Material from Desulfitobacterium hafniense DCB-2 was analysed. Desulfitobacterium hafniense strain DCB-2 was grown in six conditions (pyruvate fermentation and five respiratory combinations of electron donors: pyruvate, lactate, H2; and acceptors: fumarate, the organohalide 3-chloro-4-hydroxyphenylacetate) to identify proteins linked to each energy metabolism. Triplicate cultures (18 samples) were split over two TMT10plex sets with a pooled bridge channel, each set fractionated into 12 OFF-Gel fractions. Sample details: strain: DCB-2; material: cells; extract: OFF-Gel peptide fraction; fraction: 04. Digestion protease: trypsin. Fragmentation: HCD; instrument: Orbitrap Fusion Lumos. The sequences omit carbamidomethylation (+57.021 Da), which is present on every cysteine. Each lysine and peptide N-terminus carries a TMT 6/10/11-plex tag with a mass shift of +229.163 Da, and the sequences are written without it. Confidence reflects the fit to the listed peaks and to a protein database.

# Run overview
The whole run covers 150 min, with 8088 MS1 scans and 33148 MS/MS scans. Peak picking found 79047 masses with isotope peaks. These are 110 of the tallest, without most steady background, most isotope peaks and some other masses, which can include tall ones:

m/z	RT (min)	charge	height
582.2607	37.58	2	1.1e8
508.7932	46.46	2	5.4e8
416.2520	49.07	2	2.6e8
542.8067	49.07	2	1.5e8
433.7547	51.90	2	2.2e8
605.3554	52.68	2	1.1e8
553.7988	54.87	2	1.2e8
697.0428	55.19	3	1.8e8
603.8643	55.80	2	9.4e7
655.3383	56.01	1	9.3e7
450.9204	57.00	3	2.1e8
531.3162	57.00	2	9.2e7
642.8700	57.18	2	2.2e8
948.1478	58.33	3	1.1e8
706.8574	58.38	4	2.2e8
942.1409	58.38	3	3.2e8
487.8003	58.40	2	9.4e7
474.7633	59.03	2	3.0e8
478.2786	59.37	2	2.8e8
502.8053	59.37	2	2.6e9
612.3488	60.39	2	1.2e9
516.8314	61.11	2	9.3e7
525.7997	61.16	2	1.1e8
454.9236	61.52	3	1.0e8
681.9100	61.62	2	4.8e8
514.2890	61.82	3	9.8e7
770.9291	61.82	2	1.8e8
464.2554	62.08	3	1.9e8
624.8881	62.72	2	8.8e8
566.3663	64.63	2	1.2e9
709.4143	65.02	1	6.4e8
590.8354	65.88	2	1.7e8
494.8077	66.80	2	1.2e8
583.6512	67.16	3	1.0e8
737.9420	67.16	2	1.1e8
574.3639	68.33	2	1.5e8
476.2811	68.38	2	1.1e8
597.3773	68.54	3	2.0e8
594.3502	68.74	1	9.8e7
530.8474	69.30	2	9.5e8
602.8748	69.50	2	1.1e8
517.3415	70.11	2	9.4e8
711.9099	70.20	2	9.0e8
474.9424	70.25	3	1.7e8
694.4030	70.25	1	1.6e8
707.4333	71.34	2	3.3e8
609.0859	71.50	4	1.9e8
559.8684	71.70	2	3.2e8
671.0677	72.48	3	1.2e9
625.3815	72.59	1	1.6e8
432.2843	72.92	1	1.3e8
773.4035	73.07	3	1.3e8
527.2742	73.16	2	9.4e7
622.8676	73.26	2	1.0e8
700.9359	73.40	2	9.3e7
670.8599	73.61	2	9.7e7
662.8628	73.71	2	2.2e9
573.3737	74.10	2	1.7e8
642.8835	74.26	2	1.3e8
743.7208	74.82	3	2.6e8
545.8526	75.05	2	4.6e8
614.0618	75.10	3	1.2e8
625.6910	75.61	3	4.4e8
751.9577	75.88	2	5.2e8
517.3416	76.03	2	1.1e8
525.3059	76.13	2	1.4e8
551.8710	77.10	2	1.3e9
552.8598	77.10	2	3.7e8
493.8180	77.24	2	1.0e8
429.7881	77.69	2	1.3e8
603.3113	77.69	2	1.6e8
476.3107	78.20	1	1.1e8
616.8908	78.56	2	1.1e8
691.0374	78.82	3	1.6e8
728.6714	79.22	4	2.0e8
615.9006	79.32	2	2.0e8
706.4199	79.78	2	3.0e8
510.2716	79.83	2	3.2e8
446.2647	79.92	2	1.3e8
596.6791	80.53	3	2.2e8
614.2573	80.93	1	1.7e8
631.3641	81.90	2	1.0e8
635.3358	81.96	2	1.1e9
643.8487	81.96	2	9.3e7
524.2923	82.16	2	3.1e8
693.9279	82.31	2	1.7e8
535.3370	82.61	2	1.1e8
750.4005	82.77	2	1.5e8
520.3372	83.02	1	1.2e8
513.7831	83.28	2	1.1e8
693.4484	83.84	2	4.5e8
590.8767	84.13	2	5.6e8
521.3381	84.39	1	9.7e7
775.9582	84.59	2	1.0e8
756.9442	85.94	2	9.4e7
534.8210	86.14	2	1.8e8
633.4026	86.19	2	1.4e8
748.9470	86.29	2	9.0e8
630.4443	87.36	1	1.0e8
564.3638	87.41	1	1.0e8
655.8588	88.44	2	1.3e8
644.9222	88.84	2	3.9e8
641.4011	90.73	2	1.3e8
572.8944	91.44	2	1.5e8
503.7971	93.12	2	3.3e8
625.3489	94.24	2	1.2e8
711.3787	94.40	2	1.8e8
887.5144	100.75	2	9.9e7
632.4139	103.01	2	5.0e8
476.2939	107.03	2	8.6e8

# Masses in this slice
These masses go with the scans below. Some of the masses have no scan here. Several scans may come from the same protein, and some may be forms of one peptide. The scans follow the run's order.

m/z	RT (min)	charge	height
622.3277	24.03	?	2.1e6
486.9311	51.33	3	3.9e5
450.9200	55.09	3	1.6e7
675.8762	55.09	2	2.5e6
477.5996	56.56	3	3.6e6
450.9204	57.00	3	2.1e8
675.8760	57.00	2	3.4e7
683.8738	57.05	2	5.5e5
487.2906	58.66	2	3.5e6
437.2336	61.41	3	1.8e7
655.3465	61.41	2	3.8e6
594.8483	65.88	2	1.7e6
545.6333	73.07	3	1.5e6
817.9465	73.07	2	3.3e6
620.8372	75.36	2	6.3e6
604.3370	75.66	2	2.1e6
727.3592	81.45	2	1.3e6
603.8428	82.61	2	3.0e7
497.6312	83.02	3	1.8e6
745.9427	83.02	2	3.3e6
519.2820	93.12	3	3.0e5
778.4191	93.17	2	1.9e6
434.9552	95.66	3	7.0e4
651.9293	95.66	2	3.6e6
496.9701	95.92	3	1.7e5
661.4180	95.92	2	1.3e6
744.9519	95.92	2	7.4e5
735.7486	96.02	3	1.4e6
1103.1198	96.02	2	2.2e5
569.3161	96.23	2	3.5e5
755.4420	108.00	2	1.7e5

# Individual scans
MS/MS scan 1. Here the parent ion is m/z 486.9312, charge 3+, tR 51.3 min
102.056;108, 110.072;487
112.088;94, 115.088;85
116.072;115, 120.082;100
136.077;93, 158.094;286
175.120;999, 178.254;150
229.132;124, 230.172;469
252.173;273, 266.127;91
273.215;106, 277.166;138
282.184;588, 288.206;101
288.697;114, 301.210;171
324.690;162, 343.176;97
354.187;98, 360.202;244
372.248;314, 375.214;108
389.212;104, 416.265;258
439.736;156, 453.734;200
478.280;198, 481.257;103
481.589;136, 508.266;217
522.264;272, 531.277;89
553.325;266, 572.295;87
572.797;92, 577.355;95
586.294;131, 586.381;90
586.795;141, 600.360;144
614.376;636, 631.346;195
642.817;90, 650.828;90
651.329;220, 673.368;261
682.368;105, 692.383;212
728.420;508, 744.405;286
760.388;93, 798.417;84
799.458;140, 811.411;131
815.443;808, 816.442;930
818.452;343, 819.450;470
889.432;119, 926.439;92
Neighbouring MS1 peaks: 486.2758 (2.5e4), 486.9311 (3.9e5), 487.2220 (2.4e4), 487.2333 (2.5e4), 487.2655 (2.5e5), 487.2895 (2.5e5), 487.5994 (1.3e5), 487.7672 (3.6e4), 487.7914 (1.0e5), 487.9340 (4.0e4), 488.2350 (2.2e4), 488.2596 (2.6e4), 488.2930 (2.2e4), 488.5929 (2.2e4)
Ranked matches:
- FRDEEHQLR [99%]
Source protein: ATPase AAA-2 domain protein (Dhaf_0389, B8G1T3)
Peak identities:
- 175.120: y1
- 110.072: imm(H)
- 230.172: cleaved tag
- 158.094: y1-NH3
- 522.264: b6++
- 553.325: y4
- 416.265: y3
- 453.734: b5++
- 631.346: b3-NH3
- 324.690: b3++
- 586.795: b7++ isotope
- 277.166: y4++
- 481.589: precursor-NH3+++ isotope
- 811.411: y6
- 586.294: b7++
- 889.432: b5-NH3
- 102.056: imm(E)
- 682.368: y5
- 389.212: b4++
- 481.257: precursor-NH3+++
- 288.206: y2
- 120.082: imm(F)
- 112.088: imm(R-NH3)
- 760.388: b4-NH3
- 926.439: y7

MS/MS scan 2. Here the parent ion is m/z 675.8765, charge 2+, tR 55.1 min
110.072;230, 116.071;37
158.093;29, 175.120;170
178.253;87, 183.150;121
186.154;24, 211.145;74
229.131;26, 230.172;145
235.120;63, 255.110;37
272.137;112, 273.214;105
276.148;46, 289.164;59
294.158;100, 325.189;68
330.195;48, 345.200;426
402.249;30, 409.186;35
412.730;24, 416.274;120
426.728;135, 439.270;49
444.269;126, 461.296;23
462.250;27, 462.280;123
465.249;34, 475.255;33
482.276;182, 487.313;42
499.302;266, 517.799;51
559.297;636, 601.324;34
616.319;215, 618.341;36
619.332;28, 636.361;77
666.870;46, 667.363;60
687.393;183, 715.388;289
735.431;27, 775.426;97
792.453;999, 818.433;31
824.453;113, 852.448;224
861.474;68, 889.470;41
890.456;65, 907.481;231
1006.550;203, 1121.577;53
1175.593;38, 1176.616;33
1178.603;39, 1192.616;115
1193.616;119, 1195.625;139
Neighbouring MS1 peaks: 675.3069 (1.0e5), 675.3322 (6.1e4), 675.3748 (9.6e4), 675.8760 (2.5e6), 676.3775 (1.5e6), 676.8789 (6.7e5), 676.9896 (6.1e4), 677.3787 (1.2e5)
Ranked matches:
- DVDGVHPINR [99%]
Source protein: Bifunctional protein FolD 2 (folD2, Q24UZ7)
Peak identities:
- 792.453: y7
- 559.297: b3
- 345.200: b1
- 715.388: b5
- 499.302: y4
- 907.481: y8
- 110.072: imm(H)
- 852.448: b6
- 616.319: b4
- 1006.550: y9
- 687.393: a5
- 482.276: y4-NH3
- 175.120: y1
- 230.172: cleaved tag
- 426.728: b6++
- 444.269: b2
- 183.150: internal-PI-CO
- 416.274: a2
- 824.453: a6
- 272.137: y2-NH3
- 294.158: internal-GVH
- 775.426: y7-NH3
- 636.361: y5
- 211.145: internal-PI
- 325.189: internal-PIN
- 890.456: y8-NH3
- 235.120: internal-HP
- 667.363: precursor-NH3++
- 289.164: y2
- 666.870: precursor-H2O++
- 889.470: y8-H2O
- 409.186: internal-DGVH
- 475.255: b7++
- 402.249: y3
- 158.093: y1-NH3
- 619.332: y5-NH3
- 735.431: y6
- 462.250: internal-HPIN

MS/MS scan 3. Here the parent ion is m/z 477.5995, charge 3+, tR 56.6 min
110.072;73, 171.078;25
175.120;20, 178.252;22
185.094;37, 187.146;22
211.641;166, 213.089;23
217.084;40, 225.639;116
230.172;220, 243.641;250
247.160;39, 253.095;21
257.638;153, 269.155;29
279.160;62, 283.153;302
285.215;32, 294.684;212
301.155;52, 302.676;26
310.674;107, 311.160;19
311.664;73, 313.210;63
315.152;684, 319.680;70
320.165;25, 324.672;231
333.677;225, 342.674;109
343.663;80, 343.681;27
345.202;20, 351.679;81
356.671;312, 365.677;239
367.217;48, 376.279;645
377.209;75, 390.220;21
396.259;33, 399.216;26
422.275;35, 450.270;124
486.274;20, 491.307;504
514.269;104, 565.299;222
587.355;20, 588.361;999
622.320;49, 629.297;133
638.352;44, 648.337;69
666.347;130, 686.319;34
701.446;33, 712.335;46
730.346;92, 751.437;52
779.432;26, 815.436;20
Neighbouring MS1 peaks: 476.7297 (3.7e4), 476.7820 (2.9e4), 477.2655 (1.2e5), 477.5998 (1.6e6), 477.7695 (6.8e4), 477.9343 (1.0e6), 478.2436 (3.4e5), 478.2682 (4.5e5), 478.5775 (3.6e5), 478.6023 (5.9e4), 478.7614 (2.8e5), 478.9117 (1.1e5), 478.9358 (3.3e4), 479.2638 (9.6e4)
Ranked matches:
- M[Oxidation]HDTLPDK [99%]
Source protein: Succinate dehydrogenase (Dhaf_0773, B8FWV1)
Peak identities:
- 588.361: y3
- 315.152: b3++
- 376.279: y1
- 491.307: y2
- 356.671: b4-H2O++
- 365.677: b4++
- 565.299: b3-CH4SO
- 230.172: cleaved tag
- 294.684: y3++
- 257.638: b2++
- 629.297: b3
- 666.347: b4-CH4SO
- 450.270: b2-CH4SO
- 514.269: b2
- 730.346: b4
- 377.209: b1
- 110.072: imm(H)
- 712.335: b4-H2O
- 217.084: internal-DT
- 185.094: internal-PD-CO
- 701.446: y4
- 779.432: b5-CH4SO
- 213.089: internal-PD
- 253.095: internal-HD
- 486.274: a2

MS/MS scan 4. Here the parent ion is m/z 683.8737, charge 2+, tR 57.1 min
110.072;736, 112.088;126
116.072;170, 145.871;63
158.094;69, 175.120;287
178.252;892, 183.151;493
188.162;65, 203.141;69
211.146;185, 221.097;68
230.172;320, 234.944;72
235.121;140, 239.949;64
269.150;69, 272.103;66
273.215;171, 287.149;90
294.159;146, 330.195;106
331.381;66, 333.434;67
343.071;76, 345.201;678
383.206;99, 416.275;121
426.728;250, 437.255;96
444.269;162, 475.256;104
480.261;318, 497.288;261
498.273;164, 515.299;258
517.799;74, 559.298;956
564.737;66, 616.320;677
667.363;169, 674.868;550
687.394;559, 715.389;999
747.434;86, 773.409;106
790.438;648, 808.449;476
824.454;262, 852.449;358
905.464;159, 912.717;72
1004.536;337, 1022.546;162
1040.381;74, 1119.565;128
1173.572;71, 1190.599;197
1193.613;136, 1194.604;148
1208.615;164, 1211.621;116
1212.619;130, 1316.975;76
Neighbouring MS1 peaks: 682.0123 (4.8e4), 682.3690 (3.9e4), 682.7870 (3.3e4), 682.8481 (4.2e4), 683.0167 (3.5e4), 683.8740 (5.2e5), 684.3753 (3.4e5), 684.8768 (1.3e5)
Relative to scan 2, this peptide measures about 15.99 Da heavier. Recurring here: scan 2's b1, b2, b3, b4, b5, b6, b6++ and y1. Moved by the same mass: that scan's y4 to 515.299, y7 to 808.449, y9 to 1022.546.
Ranked matches:
- DVDGVHP[Oxidation]INR [55%]
Source protein: Bifunctional protein FolD 2 (folD2, Q24UZ7), if the peptide is right
Peak identities:
- 715.389: b5
- 559.298: b3
- 110.072: imm(H)
- 345.201: b1
- 616.320: b4
- 687.394: a5
- 674.868: precursor-H2O++
- 808.449: y7
- 852.449: b6
- 1004.536: y9-H2O
- 230.172: cleaved tag
- 175.120: y1
- 824.454: a6
- 497.288: y4-H2O
- 515.299: y4
- 426.728: b6++
- 498.273: y4-NH3
- 444.269: b2
- 1022.546: y9
- 905.464: y8-H2O
- 294.159: internal-GVH
- 112.088: imm(R-NH3)
- 416.275: a2
- 158.094: y1-NH3

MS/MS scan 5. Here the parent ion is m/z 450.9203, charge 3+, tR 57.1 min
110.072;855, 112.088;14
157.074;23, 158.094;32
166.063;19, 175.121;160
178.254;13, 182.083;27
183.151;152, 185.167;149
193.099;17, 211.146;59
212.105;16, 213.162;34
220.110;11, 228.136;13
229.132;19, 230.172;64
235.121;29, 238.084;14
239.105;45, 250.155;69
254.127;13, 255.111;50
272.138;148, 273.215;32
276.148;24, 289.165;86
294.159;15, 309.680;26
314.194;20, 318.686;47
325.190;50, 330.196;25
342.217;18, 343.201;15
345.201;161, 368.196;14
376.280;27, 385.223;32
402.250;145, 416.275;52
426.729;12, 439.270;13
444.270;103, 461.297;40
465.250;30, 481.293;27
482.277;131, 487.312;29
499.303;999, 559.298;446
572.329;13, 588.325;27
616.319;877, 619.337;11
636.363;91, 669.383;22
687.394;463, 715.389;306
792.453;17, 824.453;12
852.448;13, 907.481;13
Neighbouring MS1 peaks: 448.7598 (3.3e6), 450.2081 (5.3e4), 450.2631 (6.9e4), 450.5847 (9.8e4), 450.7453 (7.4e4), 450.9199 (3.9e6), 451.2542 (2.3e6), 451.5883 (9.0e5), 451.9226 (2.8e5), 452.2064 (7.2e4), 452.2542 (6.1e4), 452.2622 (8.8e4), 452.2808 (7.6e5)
The same neutral mass as scan 2, in a different charge state, but 2 min later. Recurring here: scan 2's b6++, y1, y2, y3, y4, y5, y7 and y8.
Ranked matches:
- DVDGVHPINR [99%]
Source protein: Bifunctional protein FolD 2 (folD2, Q24UZ7)
Peak identities:
- 499.303: y4
- 616.319: b4
- 110.072: imm(H)
- 687.394: a5
- 559.298: b3
- 715.389: b5
- 345.201: b1
- 175.121: y1
- 183.151: internal-PI-CO
- 272.138: y2-NH3
- 402.250: y3
- 482.277: y4-NH3
- 444.270: b2
- 636.363: y5
- 289.165: y2
- 250.155: y4++
- 230.172: cleaved tag
- 211.146: internal-PI
- 416.275: a2
- 325.190: internal-PIN
- 318.686: y5++
- 158.094: y1-NH3
- 385.223: y3-NH3
- 235.121: internal-HP
- 481.293: y4-H2O
- 588.325: a4
- 792.453: y7
- 294.159: internal-GVH
- 112.088: imm(R-NH3)
- 852.448: b6
- 228.136: internal-IN
- 907.481: y8
- 426.729: b6++
- 824.453: a6
- 619.337: y5-NH3

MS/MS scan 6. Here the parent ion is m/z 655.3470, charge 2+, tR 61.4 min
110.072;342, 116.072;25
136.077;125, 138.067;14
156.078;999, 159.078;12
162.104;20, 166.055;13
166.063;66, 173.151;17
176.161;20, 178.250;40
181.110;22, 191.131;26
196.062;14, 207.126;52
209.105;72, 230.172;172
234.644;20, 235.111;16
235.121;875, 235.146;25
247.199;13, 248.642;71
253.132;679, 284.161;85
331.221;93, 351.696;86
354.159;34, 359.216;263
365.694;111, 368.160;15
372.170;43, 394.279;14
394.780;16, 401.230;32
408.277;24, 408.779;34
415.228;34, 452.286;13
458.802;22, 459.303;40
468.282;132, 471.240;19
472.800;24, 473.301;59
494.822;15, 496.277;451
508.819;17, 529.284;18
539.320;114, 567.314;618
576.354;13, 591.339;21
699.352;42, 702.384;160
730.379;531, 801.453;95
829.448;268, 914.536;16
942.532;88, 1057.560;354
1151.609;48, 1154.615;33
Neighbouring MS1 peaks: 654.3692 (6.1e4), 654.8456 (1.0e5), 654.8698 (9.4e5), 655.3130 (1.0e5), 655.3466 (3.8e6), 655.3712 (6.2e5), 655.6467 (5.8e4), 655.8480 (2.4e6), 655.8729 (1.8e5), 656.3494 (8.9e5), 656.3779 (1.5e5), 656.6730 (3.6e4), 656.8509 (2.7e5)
Ranked matches:
- EHAYVLDPH [99%]
Source protein: Threonine synthase (Dhaf_3053, B8G015)
Peak identities:
- 156.078: y1
- 235.121: y2-H2O
- 253.132: y2
- 567.314: b3
- 730.379: b4
- 496.277: b2
- 1057.560: b7
- 110.072: imm(H)
- 829.448: b5
- 359.216: b1
- 230.172: cleaved tag
- 702.384: a4
- 468.282: a2
- 136.077: imm(Y)
- 539.320: a3
- 365.694: b4++
- 801.453: a5
- 331.221: a1
- 942.532: b6
- 209.105: internal-HA
- 372.170: internal-HAY
- 415.228: b5++
- 1154.615: b8
- 181.110: internal-HA-CO
- 471.240: internal-HAYV
- 529.284: b7++
- 914.536: a6
- 235.111: internal-AY
- 368.160: y3
- 138.067: y1-H2O

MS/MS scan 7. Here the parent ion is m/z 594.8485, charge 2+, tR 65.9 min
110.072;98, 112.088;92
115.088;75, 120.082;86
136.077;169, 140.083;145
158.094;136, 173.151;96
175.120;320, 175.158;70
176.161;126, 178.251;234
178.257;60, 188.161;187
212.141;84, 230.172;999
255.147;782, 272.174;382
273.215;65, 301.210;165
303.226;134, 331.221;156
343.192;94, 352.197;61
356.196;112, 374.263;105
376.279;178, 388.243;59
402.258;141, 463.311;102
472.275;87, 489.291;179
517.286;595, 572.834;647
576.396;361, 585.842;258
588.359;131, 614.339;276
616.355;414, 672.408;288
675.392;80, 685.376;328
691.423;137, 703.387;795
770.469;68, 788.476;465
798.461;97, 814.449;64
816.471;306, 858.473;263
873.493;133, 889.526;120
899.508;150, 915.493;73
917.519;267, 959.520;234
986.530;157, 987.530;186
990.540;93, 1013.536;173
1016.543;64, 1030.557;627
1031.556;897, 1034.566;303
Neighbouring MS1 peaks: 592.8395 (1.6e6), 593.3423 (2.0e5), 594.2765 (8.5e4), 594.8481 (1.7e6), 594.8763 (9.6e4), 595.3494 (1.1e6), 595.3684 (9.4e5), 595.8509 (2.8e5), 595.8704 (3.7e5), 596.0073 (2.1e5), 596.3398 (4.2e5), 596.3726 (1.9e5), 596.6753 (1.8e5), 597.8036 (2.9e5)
Ranked matches:
- TGEVSLTPR [99%]
Source protein: ATPase AAA-2 domain protein (Dhaf_0389, B8G1T3)
Peak identities:
- 230.172: cleaved tag
- 703.387: b5
- 255.147: y2-NH3
- 517.286: b3
- 788.476: a6
- 616.355: b4
- 272.174: y2
- 685.376: b5-H2O
- 175.120: y1
- 816.471: b6
- 672.408: y6
- 917.519: b7
- 858.473: y8
- 585.842: precursor-H2O++
- 489.291: a3
- 331.221: b1
- 899.508: b7-H2O
- 158.094: y1-NH3
- 303.226: a1
- 588.359: a4
- 889.526: a7
- 356.196: y3-NH3
- 798.461: b6-H2O
- 112.088: imm(R-NH3)
- 675.392: a5
- 388.243: b2

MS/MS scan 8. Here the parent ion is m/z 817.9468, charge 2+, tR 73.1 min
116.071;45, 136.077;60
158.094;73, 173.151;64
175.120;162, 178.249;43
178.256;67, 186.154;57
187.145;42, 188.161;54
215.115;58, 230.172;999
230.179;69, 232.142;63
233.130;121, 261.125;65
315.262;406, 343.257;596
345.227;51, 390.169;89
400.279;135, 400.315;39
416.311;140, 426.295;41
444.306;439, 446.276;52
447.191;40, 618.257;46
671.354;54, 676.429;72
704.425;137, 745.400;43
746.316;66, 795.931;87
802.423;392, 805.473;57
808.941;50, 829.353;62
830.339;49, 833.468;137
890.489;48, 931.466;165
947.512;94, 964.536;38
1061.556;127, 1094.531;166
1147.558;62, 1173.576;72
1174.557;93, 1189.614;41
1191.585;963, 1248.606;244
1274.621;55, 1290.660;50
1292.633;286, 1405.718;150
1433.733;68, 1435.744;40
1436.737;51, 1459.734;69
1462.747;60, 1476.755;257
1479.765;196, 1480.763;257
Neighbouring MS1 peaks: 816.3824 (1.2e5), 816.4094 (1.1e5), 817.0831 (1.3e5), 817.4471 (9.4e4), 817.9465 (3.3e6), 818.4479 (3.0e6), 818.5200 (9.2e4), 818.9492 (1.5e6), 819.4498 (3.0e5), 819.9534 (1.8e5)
Ranked matches:
- LTPYEGGNQTIGR [99%]
Source protein: NADH-quinone oxidoreductase subunit A (nuoA, Q24UB5)
Peak identities:
- 230.172: cleaved tag
- 1191.585: y11
- 343.257: b1
- 444.306: b2
- 315.262: a1
- 802.423: y8
- 1292.633: y12
- 1094.531: y10
- 931.466: y9
- 175.120: y1
- 416.311: a2
- 833.468: b5
- 704.425: b4
- 1061.556: b8
- 233.130: internal-PY-CO
- 947.512: b7
- 1174.557: y11-NH3
- 390.169: internal-PYE
- 158.094: y1-NH3
- 676.429: a4
- 1173.576: y11-H2O
- 261.125: internal-PY
- 232.142: y2
- 136.077: imm(Y)
- 215.115: y2-NH3
- 805.473: a5
- 1274.621: y12-H2O
- 671.354: y6-NH3
- 446.276: y4
- 345.227: y3
- 1290.660: b10
- 808.941: precursor-H2O++
- 890.489: b6
- 618.257: internal-PYEGGN
- 745.400: y7
- 426.295: b2-H2O
- 1189.614: b9
- 447.191: internal-PYEG

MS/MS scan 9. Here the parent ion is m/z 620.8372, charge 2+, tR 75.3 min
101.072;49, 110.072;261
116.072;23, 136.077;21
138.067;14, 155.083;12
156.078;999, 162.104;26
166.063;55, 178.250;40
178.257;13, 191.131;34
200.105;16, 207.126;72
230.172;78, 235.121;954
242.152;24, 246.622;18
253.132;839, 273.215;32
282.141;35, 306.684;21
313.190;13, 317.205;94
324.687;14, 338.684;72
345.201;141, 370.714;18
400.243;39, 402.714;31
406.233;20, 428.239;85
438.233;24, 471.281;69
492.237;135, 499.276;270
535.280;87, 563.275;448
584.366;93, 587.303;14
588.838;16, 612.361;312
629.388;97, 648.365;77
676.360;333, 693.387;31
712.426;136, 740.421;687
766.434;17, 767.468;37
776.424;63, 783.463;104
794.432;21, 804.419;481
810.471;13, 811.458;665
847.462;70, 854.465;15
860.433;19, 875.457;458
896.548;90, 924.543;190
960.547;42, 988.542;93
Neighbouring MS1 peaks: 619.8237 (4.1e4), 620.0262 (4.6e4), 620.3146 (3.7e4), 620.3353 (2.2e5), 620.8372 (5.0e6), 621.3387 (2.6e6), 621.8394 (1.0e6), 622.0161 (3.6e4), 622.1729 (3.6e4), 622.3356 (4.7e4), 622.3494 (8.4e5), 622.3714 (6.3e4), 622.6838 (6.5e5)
Ranked matches:
- DM[Oxidation]ALQALPH [99%]
Source protein: Threonine synthase (Dhaf_3053, B8G015)
Peak identities:
- 156.078: y1
- 235.121: y2-H2O
- 253.132: y2
- 740.421: b5-CH4SO
- 811.458: b6-CH4SO
- 804.419: b5
- 875.457: b6
- 563.275: b3
- 676.360: b4
- 612.361: b4-CH4SO
- 499.276: b3-CH4SO
- 110.072: imm(H)
- 924.543: b7-CH4SO
- 345.201: b1
- 492.237: b2
- 317.205: a1
- 988.542: b7
- 535.280: a3
- 428.239: b2-CH4SO
- 230.172: cleaved tag
- 648.365: a4
- 847.462: a6
- 776.424: a5
- 101.072: imm(Q)
- 960.547: a7
- 242.152: internal-LQ
- 200.105: internal-QA
- 588.838: precursor-CH4SO++
- 138.067: y1-H2O
- 313.190: internal-ALQ

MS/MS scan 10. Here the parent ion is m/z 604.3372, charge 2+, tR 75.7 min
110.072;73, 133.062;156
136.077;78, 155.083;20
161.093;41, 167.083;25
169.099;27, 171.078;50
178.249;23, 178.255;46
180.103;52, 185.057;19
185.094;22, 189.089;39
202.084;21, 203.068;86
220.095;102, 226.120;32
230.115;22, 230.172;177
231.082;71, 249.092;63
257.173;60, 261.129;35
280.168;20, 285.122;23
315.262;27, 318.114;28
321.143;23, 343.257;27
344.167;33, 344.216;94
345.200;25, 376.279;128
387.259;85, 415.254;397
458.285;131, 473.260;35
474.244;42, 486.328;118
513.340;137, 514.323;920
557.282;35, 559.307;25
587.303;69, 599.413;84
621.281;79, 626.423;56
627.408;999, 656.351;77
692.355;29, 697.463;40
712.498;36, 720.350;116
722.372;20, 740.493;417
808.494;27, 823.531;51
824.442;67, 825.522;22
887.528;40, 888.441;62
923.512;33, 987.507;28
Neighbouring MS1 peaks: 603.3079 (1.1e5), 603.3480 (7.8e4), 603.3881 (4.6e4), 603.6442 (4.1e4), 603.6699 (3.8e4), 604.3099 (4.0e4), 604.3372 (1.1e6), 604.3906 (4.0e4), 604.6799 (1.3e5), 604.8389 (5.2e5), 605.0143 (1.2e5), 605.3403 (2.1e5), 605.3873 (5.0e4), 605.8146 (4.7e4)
Ranked matches:
- NAVIIM[Oxidation]TSN [99%]
Source protein: ATPase AAA-2 domain protein (Dhaf_0389, B8G1T3)
Peak identities:
- 627.408: b4
- 514.323: b3
- 740.493: b5
- 415.254: b2
- 230.172: cleaved tag
- 133.062: y1
- 486.328: a3
- 220.095: y2
- 344.216: b1
- 203.068: y2-NH3
- 387.259: a2
- 599.413: a4
- 231.082: internal-M[Oxidation]T-H2O
- 249.092: internal-M[Oxidation]T
- 823.531: b6-CH4SO
- 171.078: internal-TS-H2O
- 161.093: internal-TS-CO
- 887.528: b6
- 189.089: internal-TS
- 712.498: a5
- 261.129: internal-IM[Oxidation]
- 321.143: y3
- 202.084: y2-H2O

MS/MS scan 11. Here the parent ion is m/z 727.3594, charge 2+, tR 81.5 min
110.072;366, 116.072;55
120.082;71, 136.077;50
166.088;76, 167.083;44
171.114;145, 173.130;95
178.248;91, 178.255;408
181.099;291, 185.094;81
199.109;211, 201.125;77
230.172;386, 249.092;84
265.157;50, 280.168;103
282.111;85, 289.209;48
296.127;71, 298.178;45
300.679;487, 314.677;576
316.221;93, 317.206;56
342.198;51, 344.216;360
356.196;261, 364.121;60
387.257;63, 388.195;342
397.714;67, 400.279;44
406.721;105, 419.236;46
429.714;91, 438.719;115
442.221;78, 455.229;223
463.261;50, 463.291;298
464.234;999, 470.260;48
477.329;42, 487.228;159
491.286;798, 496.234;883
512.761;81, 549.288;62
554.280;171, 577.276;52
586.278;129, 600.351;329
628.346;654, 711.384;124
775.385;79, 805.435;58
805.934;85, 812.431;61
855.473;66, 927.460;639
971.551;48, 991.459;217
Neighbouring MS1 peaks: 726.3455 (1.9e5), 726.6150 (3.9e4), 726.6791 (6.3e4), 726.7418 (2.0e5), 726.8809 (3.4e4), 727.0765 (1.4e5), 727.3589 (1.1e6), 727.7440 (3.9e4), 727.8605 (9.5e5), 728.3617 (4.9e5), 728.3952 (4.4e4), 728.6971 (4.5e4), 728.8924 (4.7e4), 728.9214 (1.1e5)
Ranked matches:
- NFHM[Oxidation]TDPTVF [99%]
Source protein: UPF0182 protein DSY1630 (DSY1630, Q24X23)
Peak identities:
- 496.234: b6++
- 491.286: b2
- 628.346: b3
- 927.460: b6-CH4SO
- 230.172: cleaved tag
- 110.072: imm(H)
- 344.216: b1
- 600.351: a3
- 463.291: a2
- 991.459: b6
- 487.228: b6-H2O++
- 586.278: b8-H2O++
- 711.384: b4-CH4SO
- 438.719: b5++
- 280.168: internal-PTV-H2O
- 316.221: a1
- 429.714: b5-H2O++
- 775.385: b4
- 166.088: y1
- 120.082: imm(F)
- 812.431: b5-CH4SO
- 364.121: internal-M[Oxidation]TD
- 265.157: y2
- 463.261: y4
- 298.178: internal-PTV

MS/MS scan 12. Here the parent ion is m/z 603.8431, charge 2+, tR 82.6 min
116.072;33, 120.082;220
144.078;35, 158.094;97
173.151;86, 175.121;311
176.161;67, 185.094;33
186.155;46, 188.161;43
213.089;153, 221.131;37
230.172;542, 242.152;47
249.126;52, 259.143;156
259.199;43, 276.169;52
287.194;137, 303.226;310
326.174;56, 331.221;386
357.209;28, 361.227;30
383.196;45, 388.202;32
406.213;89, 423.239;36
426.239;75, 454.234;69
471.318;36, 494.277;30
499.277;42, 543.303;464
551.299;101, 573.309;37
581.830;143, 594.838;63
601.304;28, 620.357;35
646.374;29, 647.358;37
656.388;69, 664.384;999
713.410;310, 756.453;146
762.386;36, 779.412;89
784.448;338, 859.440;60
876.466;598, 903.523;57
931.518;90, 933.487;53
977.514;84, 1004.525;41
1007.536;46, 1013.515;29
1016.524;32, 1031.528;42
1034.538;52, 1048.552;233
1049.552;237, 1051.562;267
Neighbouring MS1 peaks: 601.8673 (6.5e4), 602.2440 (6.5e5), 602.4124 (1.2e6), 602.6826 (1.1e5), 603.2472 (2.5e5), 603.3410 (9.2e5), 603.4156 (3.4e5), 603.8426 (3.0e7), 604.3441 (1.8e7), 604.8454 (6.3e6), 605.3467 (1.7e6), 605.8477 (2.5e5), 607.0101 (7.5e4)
Ranked matches:
- TPDLGAFTR [99%]
Source protein: Bifunctional protein FolD 2 (folD2, Q24UZ7)
Peak identities:
- 664.384: y6
- 876.466: y8
- 230.172: cleaved tag
- 543.303: b3
- 331.221: b1
- 784.448: b6
- 175.121: y1
- 713.410: b5
- 303.226: a1
- 120.082: imm(F)
- 259.143: y2-NH3
- 213.089: internal-PD
- 756.453: a6
- 551.299: y5
- 158.094: y1-NH3
- 931.518: b7
- 406.213: y3-NH3
- 779.412: y7
- 656.388: b4
- 454.234: internal-PDLGA
- 594.838: precursor-H2O++
- 859.440: y8-NH3
- 903.523: a7
- 326.174: internal-PDL
- 276.169: y2
- 249.126: internal-FT
- 242.152: internal-LGA
- 383.196: internal-PDLG
- 647.358: y6-NH3
- 221.131: internal-FT-CO
- 423.239: y3
- 762.386: y7-NH3
- 185.094: internal-PD-CO
- 494.277: y4
- 646.374: y6-H2O
- 601.304: internal-PDLGAF

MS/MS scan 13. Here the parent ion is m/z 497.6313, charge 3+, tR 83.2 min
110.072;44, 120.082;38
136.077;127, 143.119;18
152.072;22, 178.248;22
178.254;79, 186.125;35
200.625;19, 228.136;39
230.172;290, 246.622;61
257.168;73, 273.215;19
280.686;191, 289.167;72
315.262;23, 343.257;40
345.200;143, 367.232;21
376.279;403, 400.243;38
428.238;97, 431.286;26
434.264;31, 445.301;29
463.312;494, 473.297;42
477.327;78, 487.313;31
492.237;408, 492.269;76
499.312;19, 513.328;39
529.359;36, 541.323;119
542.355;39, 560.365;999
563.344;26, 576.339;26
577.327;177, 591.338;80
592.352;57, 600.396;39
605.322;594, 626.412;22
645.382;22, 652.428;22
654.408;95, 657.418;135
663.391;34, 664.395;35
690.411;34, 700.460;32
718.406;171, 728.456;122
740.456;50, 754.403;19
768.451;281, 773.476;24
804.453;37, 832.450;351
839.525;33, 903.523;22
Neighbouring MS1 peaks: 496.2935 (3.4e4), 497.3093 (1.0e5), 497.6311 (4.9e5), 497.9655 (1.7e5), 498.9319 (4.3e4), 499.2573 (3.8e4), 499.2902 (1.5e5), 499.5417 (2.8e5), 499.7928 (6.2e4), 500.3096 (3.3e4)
Ranked matches:
- DM[Oxidation]ILNVPSK [99%]
Source protein: Citrate synthase (Dhaf_0903, B8FY79)
Peak identities:
- 560.365: y3
- 605.322: b3
- 463.312: y2
- 492.237: b2
- 376.279: y1
- 832.450: b5
- 230.172: cleaved tag
- 768.451: b5-CH4SO
- 280.686: y3++
- 577.327: a3
- 718.406: b4
- 345.200: b1
- 541.323: b3-CH4SO
- 428.238: b2-CH4SO
- 654.408: b4-CH4SO
- 228.136: internal-LN
- 542.355: y3-H2O
- 804.453: a5
- 690.411: a4
- 445.301: y2-H2O
- 773.476: y5
Likely interfering peptide: ISVAGAVADTK (3+), giving y2 477.327, b3 529.359, y3 592.352, b4 600.396, b5 657.418, y4 663.391, b6 728.456

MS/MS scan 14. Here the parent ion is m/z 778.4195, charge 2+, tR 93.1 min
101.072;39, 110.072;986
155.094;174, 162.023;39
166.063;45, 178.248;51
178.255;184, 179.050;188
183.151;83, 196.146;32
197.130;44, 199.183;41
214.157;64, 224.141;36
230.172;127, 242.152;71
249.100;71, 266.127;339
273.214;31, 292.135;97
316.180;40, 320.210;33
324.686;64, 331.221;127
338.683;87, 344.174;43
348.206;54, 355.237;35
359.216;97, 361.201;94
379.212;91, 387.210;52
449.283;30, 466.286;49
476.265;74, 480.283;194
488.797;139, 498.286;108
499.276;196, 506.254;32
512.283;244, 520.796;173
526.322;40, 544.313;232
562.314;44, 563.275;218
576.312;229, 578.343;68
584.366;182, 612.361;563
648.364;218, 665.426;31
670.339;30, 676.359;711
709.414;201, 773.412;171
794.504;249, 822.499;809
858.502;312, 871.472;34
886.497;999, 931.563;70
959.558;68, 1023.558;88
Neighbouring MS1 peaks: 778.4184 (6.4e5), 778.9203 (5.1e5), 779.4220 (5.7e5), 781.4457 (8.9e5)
Ranked matches:
- EM[Oxidation]GLPIHQLIC [99%]
Source protein: Threonine synthase (Dhaf_3053, B8G015)
Peak identities:
- 886.497: b6
- 110.072: imm(H)
- 822.499: b6-CH4SO
- 676.359: b4
- 612.361: b4-CH4SO
- 266.127: internal-HQ
- 858.502: a6
- 512.283: b7++
- 576.312: b8++
- 648.364: a4
- 563.275: b3
- 709.414: b5-CH4SO
- 499.276: b3-CH4SO
- 179.050: y1
- 773.412: b5
- 230.172: cleaved tag
- 331.221: a1
- 292.135: y2
- 359.216: b1
- 379.212: internal-IHQ
- 1023.558: b7
- 476.265: internal-PIHQ
- 242.152: internal-QL
- 959.558: b7-CH4SO
- 214.157: internal-QL-CO
- 348.206: internal-PIH
- 387.210: y3-H2O
- 101.072: imm(Q)
- 355.237: internal-QLI
- 506.254: b2
- 670.339: y5

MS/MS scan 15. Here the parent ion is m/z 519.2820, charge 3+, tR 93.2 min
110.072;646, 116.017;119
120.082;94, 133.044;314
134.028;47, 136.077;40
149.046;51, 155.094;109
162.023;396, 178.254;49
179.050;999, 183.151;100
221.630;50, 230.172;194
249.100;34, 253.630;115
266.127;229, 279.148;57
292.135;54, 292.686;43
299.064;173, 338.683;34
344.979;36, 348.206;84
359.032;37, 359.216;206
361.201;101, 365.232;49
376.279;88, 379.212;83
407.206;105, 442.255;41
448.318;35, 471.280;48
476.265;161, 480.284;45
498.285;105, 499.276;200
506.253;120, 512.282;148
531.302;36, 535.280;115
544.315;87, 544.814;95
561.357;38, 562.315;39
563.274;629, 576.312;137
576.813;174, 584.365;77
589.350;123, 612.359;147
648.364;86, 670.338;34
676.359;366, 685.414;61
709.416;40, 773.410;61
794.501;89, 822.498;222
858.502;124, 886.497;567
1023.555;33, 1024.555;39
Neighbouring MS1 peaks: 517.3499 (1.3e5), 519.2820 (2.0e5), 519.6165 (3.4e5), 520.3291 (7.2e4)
Same neutral mass as scan 14, at another charge and at about the same time. The peaks in common include scan 14's b5, b6, b7, b7++, b8++, y1, y2 and y5.
Ranked matches:
- EM[Oxidation]GLPIHQLIC [99%]
Source protein: Threonine synthase (Dhaf_3053, B8G015)
Peak identities:
- 179.050: y1
- 110.072: imm(H)
- 563.274: b3
- 886.497: b6
- 676.359: b4
- 133.044: imm(C(cam))
- 266.127: internal-HQ
- 822.498: b6-CH4SO
- 359.216: b1
- 499.276: b3-CH4SO
- 230.172: cleaved tag
- 576.813: b8++ isotope
- 476.265: internal-PIHQ
- 512.282: b7++
- 612.359: b4-CH4SO
- 576.312: b8++
- 858.502: a6
- 589.350: internal-PIHQL
- 506.253: b2
- 535.280: a3
- 648.364: a4
- 348.206: internal-PIH
- 379.212: internal-IHQ
- 773.410: b5
- 292.135: y2
- 442.255: b2-CH4SO
- 709.416: b5-CH4SO
- 1024.555: b7 isotope
- 670.338: y5
- 1023.555: b7

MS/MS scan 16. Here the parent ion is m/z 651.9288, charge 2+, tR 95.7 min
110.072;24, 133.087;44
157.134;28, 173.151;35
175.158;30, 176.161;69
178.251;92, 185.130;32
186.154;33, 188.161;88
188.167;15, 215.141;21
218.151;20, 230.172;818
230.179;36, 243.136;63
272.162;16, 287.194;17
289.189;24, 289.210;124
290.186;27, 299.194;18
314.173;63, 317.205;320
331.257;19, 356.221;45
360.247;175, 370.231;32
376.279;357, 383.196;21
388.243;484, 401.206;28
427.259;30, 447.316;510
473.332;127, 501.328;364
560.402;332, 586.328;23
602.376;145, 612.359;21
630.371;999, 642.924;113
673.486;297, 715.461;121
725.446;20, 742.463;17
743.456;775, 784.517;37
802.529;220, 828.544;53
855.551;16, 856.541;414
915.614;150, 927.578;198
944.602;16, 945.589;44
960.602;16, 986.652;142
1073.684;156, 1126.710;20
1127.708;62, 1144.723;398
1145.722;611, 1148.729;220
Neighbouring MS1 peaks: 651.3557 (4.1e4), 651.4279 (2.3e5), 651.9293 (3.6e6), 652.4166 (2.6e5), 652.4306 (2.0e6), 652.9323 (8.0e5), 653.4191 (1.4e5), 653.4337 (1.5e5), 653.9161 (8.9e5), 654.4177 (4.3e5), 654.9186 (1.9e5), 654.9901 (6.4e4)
Ranked matches:
- SALELIAK [99%]
Source protein: ATPase AAA-2 domain protein (Dhaf_0389, B8G1T3)
Peak identities:
- 630.371: b4
- 230.172: cleaved tag
- 743.456: b5
- 447.316: y2
- 388.243: b2
- 856.541: b6
- 501.328: b3
- 376.279: y1
- 560.402: y3
- 317.205: b1
- 673.486: y4
- 802.529: y5
- 927.578: b7
- 360.247: a2
- 915.614: y6
- 602.376: a4
- 986.652: y7
- 473.332: a3
- 289.210: a1
- 715.461: a5
- 642.924: precursor-H2O++
- 314.173: internal-ALE
- 243.136: internal-LE
- 828.544: a6
- 356.221: internal-LEL
- 784.517: y5-H2O
- 370.231: b2-H2O
- 185.130: internal-AL
- 427.259: internal-ALEL
- 157.134: internal-AL-CO
- 612.359: b4-H2O
- 215.141: internal-LE-CO
- 725.446: b5-H2O

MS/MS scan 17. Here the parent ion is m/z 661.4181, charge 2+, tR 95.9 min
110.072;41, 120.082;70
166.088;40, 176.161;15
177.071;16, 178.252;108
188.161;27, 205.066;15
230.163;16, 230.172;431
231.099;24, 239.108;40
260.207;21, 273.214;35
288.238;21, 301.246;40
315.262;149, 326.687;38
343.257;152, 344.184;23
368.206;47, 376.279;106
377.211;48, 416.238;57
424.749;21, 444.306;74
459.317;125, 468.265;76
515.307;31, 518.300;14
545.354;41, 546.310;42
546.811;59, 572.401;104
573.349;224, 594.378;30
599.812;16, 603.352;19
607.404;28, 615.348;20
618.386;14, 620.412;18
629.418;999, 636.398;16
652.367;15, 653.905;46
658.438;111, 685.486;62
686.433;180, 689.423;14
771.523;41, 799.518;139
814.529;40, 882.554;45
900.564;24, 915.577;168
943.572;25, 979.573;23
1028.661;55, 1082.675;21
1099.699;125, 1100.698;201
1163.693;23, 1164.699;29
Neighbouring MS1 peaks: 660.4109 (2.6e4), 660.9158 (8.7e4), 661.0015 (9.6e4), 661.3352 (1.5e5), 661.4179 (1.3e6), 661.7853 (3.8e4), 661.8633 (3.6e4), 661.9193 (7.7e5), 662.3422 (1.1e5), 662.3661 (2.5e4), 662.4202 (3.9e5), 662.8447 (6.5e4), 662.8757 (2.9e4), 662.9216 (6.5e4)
Ranked matches:
- ITEILM[Oxidation]K [99%]
Source protein: ATPase AAA-2 domain protein (Dhaf_0389, B8G1T3)
Peak identities:
- 629.418: precursor-CH4SO++
- 230.172: cleaved tag
- 573.349: b3
- 686.433: b4
- 915.577: y6-CH4SO
- 343.257: b1
- 315.262: a1
- 799.518: b5
- 459.317: y2-CH4SO
- 658.438: a4
- 376.279: y1
- 572.401: y3-CH4SO
- 444.306: b2
- 685.486: y4-CH4SO
- 882.554: b6-CH4SO
- 545.354: a3
- 771.523: a5
- 814.529: y5-CH4SO
- 979.573: y6
- 344.184: internal-TEI
- 636.398: y3
- 618.386: y3-H2O

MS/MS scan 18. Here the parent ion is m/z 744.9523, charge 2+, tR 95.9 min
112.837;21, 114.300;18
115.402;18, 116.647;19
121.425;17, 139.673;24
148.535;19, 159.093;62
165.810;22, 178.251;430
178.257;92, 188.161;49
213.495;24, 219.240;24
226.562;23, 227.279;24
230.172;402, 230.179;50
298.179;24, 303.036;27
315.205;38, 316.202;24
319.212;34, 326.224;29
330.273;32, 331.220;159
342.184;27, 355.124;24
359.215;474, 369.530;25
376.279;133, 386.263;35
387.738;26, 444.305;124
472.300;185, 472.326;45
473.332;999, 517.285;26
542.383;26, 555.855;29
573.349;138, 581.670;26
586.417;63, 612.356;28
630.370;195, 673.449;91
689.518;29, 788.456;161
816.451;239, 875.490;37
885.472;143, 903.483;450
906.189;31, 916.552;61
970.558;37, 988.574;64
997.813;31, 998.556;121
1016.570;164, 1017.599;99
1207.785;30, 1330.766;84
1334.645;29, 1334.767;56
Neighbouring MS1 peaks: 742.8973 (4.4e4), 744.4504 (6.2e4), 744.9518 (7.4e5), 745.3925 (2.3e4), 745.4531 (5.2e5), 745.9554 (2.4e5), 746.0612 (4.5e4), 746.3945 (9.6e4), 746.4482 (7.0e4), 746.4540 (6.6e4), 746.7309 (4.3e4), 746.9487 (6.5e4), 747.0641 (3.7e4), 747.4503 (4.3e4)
Ranked matches:
- EITGWSIPK [99%]
Source protein: Threonine synthase (Dhaf_3053, B8G015)
Peak identities:
- 473.332: y2
- 359.215: b1
- 903.483: b6
- 230.172: cleaved tag
- 816.451: b5
- 630.370: b4
- 472.300: b2
- 1016.570: b7
- 788.456: a5
- 331.220: a1
- 885.472: b6-H2O
- 573.349: b3
- 376.279: y1
- 444.305: a2
- 998.556: b7-H2O
- 1017.599: y7
- 673.449: y4
- 988.574: a7
- 586.417: y3
- 159.093: imm(W)
- 916.552: y6
- 875.490: a6
- 612.356: b4-H2O
- 298.179: internal-SIP

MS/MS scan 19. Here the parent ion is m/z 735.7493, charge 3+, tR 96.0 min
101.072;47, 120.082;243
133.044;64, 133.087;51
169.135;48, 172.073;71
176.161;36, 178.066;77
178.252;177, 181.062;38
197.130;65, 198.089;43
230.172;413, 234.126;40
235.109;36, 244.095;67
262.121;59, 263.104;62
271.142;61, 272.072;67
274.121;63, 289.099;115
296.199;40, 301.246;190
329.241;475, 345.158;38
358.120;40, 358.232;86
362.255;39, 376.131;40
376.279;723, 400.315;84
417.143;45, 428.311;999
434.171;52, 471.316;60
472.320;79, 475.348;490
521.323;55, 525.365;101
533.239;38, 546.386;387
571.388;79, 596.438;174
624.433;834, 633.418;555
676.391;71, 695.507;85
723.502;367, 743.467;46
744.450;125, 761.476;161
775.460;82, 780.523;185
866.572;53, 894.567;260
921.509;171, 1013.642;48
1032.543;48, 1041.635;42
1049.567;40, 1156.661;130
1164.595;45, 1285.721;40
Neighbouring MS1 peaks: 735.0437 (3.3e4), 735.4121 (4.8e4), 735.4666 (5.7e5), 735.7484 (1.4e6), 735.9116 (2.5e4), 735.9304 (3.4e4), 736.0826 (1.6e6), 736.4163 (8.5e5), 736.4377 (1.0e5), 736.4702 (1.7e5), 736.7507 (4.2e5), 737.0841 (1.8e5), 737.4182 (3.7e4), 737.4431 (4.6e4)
Ranked matches:
- VVPVVGNFDQCQSAVK [99%]
Source protein: Threonine synthase (Dhaf_3053, B8G015)
Peak identities:
- 428.311: b2
- 624.433: b4
- 376.279: y1
- 633.418: y4
- 475.348: y2
- 329.241: b1
- 230.172: cleaved tag
- 546.386: y3
- 723.502: b5
- 894.567: b7
- 120.082: imm(F)
- 301.246: a1
- 780.523: b6
- 596.438: a4
- 921.509: y6
- 761.476: y5
- 1156.661: b9
- 744.450: y5-NH3
- 289.099: internal-QC
- 525.365: b3
- 695.507: a5
- 400.315: a2
- 172.073: internal-GN
- 244.095: internal-DQ
- 197.130: internal-VP
- 133.044: imm(C(cam))
- 263.104: internal-FD
- 271.142: internal-VGN
- 262.121: internal-NF
- 866.572: a7
- 434.171: internal-GNFD
- 1013.642: a8
- 1032.543: y7-NH3
- 169.135: internal-VP-CO
- 101.072: imm(Q)
- 743.467: y5-H2O
- 1164.595: y8
- 1041.635: b8
- 296.199: internal-VPV
- 234.126: internal-NF-CO
- 376.131: internal-CQS
- 358.120: internal-CQS-H2O
- 1049.567: y7
- 235.109: internal-FD-CO

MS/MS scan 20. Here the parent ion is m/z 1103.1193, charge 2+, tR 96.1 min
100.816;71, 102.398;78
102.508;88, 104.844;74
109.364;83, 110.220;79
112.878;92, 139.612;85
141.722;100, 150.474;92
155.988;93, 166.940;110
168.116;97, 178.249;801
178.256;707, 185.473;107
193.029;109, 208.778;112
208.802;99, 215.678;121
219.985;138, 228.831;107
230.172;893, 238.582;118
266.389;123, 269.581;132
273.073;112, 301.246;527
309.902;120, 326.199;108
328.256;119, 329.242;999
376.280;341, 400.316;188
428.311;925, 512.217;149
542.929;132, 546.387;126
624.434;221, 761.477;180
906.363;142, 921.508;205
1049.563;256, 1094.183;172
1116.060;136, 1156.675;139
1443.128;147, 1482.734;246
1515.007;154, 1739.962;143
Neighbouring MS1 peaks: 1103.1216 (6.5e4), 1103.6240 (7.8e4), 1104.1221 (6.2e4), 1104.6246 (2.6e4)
The same neutral mass as scan 19, in a different charge state and at about the same time. Recurring here: scan 19's b2, b4, b9, y1, y3, y5, y6 and y7.
Ranked matches:
- VVPVVGNFDQCQSAVK [99%]
Source protein: Threonine synthase (Dhaf_3053, B8G015)
Peak identities:
- 329.242: b1
- 428.311: b2
- 230.172: cleaved tag
- 301.246: a1
- 376.280: y1
- 1049.563: y7
- 1482.734: y11
- 624.434: b4
- 921.508: y6
- 400.316: a2
- 761.477: y5
- 1156.675: b9
- 546.387: y3

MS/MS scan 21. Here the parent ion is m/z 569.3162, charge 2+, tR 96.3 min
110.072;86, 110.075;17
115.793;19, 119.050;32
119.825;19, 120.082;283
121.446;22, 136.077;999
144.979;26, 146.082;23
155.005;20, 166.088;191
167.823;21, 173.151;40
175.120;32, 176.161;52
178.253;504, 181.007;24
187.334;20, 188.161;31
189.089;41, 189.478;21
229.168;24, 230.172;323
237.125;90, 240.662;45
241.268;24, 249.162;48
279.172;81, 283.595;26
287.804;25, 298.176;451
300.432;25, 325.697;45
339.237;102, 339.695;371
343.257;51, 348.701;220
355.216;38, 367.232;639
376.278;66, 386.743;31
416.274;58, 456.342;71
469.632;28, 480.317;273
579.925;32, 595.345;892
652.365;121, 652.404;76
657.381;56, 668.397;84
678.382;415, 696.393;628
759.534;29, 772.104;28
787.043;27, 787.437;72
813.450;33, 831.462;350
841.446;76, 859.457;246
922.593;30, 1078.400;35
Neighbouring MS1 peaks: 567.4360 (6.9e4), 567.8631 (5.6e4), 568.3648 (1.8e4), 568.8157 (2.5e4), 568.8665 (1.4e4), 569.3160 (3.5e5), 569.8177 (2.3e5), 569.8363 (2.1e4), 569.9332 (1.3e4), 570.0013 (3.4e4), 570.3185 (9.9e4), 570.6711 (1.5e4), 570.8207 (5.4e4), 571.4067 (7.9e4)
Ranked matches:
- HLDTYLF [98%]
Source protein: pPIWI-RE three-gene island domain-containing protein (Dhaf_0646, B8FVS5)
Peak identities:
- 136.077: imm(Y)
- 595.345: b3
- 367.232: b1
- 696.393: b4
- 678.382: b4-H2O
- 339.695: b4-H2O++
- 831.462: a5
- 230.172: cleaved tag
- 120.082: imm(F)
- 480.317: b2
- 859.457: b5
- 348.701: b4++
- 166.088: y1
- 339.237: a1
- 110.072: imm(H)
- 668.397: a4
- 279.172: y2
- 841.446: b5-H2O

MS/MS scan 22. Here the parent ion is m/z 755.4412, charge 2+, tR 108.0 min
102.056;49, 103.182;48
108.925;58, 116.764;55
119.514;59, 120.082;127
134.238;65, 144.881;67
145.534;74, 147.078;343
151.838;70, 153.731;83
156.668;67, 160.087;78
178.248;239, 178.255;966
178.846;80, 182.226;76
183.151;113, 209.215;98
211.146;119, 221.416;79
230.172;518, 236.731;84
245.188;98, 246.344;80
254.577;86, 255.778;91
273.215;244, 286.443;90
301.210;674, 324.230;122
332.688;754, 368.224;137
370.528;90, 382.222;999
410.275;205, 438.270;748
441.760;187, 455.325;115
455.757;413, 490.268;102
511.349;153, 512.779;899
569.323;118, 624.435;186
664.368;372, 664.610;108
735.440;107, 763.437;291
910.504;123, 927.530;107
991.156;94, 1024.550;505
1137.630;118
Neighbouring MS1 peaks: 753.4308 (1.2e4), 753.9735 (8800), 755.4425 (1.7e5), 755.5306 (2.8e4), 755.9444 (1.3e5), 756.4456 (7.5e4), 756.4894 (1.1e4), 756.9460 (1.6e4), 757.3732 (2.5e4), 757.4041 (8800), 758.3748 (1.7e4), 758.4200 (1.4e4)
Ranked matches:
- AHPEVFNILLQ [99%]
Source protein: ATPase AAA-2 domain protein (Dhaf_0389, B8G1T3)
Peak identities:
- 382.222: b5++
- 512.779: b7++
- 438.270: b2
- 301.210: b1
- 230.172: cleaved tag
- 1024.550: b7
- 455.757: b6++
- 664.368: b4
- 147.078: y1
- 763.437: b5
- 273.215: a1
- 410.275: a2
- 120.082: imm(F)
- 910.504: b6
- 569.323: b8++
- 1137.630: b8
- 735.440: a5
- 102.056: imm(E)

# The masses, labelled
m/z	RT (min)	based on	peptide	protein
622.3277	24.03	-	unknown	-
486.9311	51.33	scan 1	FRDEEHQLR	ATPase AAA-2 domain protein (B8G1T3)
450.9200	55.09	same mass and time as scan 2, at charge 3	DVDGVHPINR	folD2
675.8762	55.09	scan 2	DVDGVHPINR	folD2
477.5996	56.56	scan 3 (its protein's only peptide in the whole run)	M[Oxidation]HDTLPDK	Succinate dehydrogenase (B8FWV1) (rests on one peptide)
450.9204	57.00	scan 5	DVDGVHPINR	folD2
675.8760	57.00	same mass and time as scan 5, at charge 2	DVDGVHPINR	folD2
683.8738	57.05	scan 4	DVDGVHP[Oxidation]INR (uncertain)	folD2, if the peptide is right
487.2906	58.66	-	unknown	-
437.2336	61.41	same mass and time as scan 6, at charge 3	EHAYVLDPH	Threonine synthase (B8G015)
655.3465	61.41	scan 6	EHAYVLDPH	Threonine synthase (B8G015)
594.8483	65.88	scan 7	TGEVSLTPR	ATPase AAA-2 domain protein (B8G1T3)
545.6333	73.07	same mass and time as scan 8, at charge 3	LTPYEGGNQTIGR	nuoA
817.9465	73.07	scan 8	LTPYEGGNQTIGR	nuoA
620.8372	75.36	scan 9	DM[Oxidation]ALQALPH	Threonine synthase (B8G015)
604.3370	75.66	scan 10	NAVIIM[Oxidation]TSN	ATPase AAA-2 domain protein (B8G1T3)
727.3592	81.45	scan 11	NFHM[Oxidation]TDPTVF	DSY1630
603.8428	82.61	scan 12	TPDLGAFTR	folD2
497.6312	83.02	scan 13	DM[Oxidation]ILNVPSK	Citrate synthase (B8FY79)
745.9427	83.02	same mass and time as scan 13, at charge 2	DM[Oxidation]ILNVPSK	Citrate synthase (B8FY79)
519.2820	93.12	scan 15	EM[Oxidation]GLPIHQLIC	Threonine synthase (B8G015)
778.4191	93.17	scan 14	EM[Oxidation]GLPIHQLIC	Threonine synthase (B8G015)
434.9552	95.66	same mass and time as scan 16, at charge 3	SALELIAK	ATPase AAA-2 domain protein (B8G1T3)
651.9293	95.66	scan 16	SALELIAK	ATPase AAA-2 domain protein (B8G1T3)
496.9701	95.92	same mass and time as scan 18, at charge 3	EITGWSIPK	Threonine synthase (B8G015)
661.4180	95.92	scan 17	ITEILM[Oxidation]K	ATPase AAA-2 domain protein (B8G1T3)
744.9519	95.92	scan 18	EITGWSIPK	Threonine synthase (B8G015)
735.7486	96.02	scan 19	VVPVVGNFDQCQSAVK	Threonine synthase (B8G015)
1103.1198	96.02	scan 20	VVPVVGNFDQCQSAVK	Threonine synthase (B8G015)
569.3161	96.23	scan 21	HLDTYLF	pPIWI-RE three-gene island domain-containing protein (B8FVS5)
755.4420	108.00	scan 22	AHPEVFNILLQ	ATPase AAA-2 domain protein (B8G1T3)

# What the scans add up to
- Scans 1, 7, 10, 16, 17 and 22: 6 peptides of ATPase AAA-2 domain protein (Dhaf_0389, B8G1T3). These scans cover residues 74-82, 450-458, 630-640, 659-667, 730-736 and 754-761 of its 826 residues.
- Scans 2, 5 and 12: 2 peptides of Bifunctional protein FolD 2 (folD2, Q24UZ7). These scans cover residues 117-126 and 191-199 of its 284 residues. Scan 4 may belong here too.
- Scans 6, 9, 14, 15, 18, 19 and 20: 5 peptides of Threonine synthase (Dhaf_3053, B8G015). These scans cover residues 109-117, 185-200, 276-286, 387-395 and 453-461 of its 494 residues.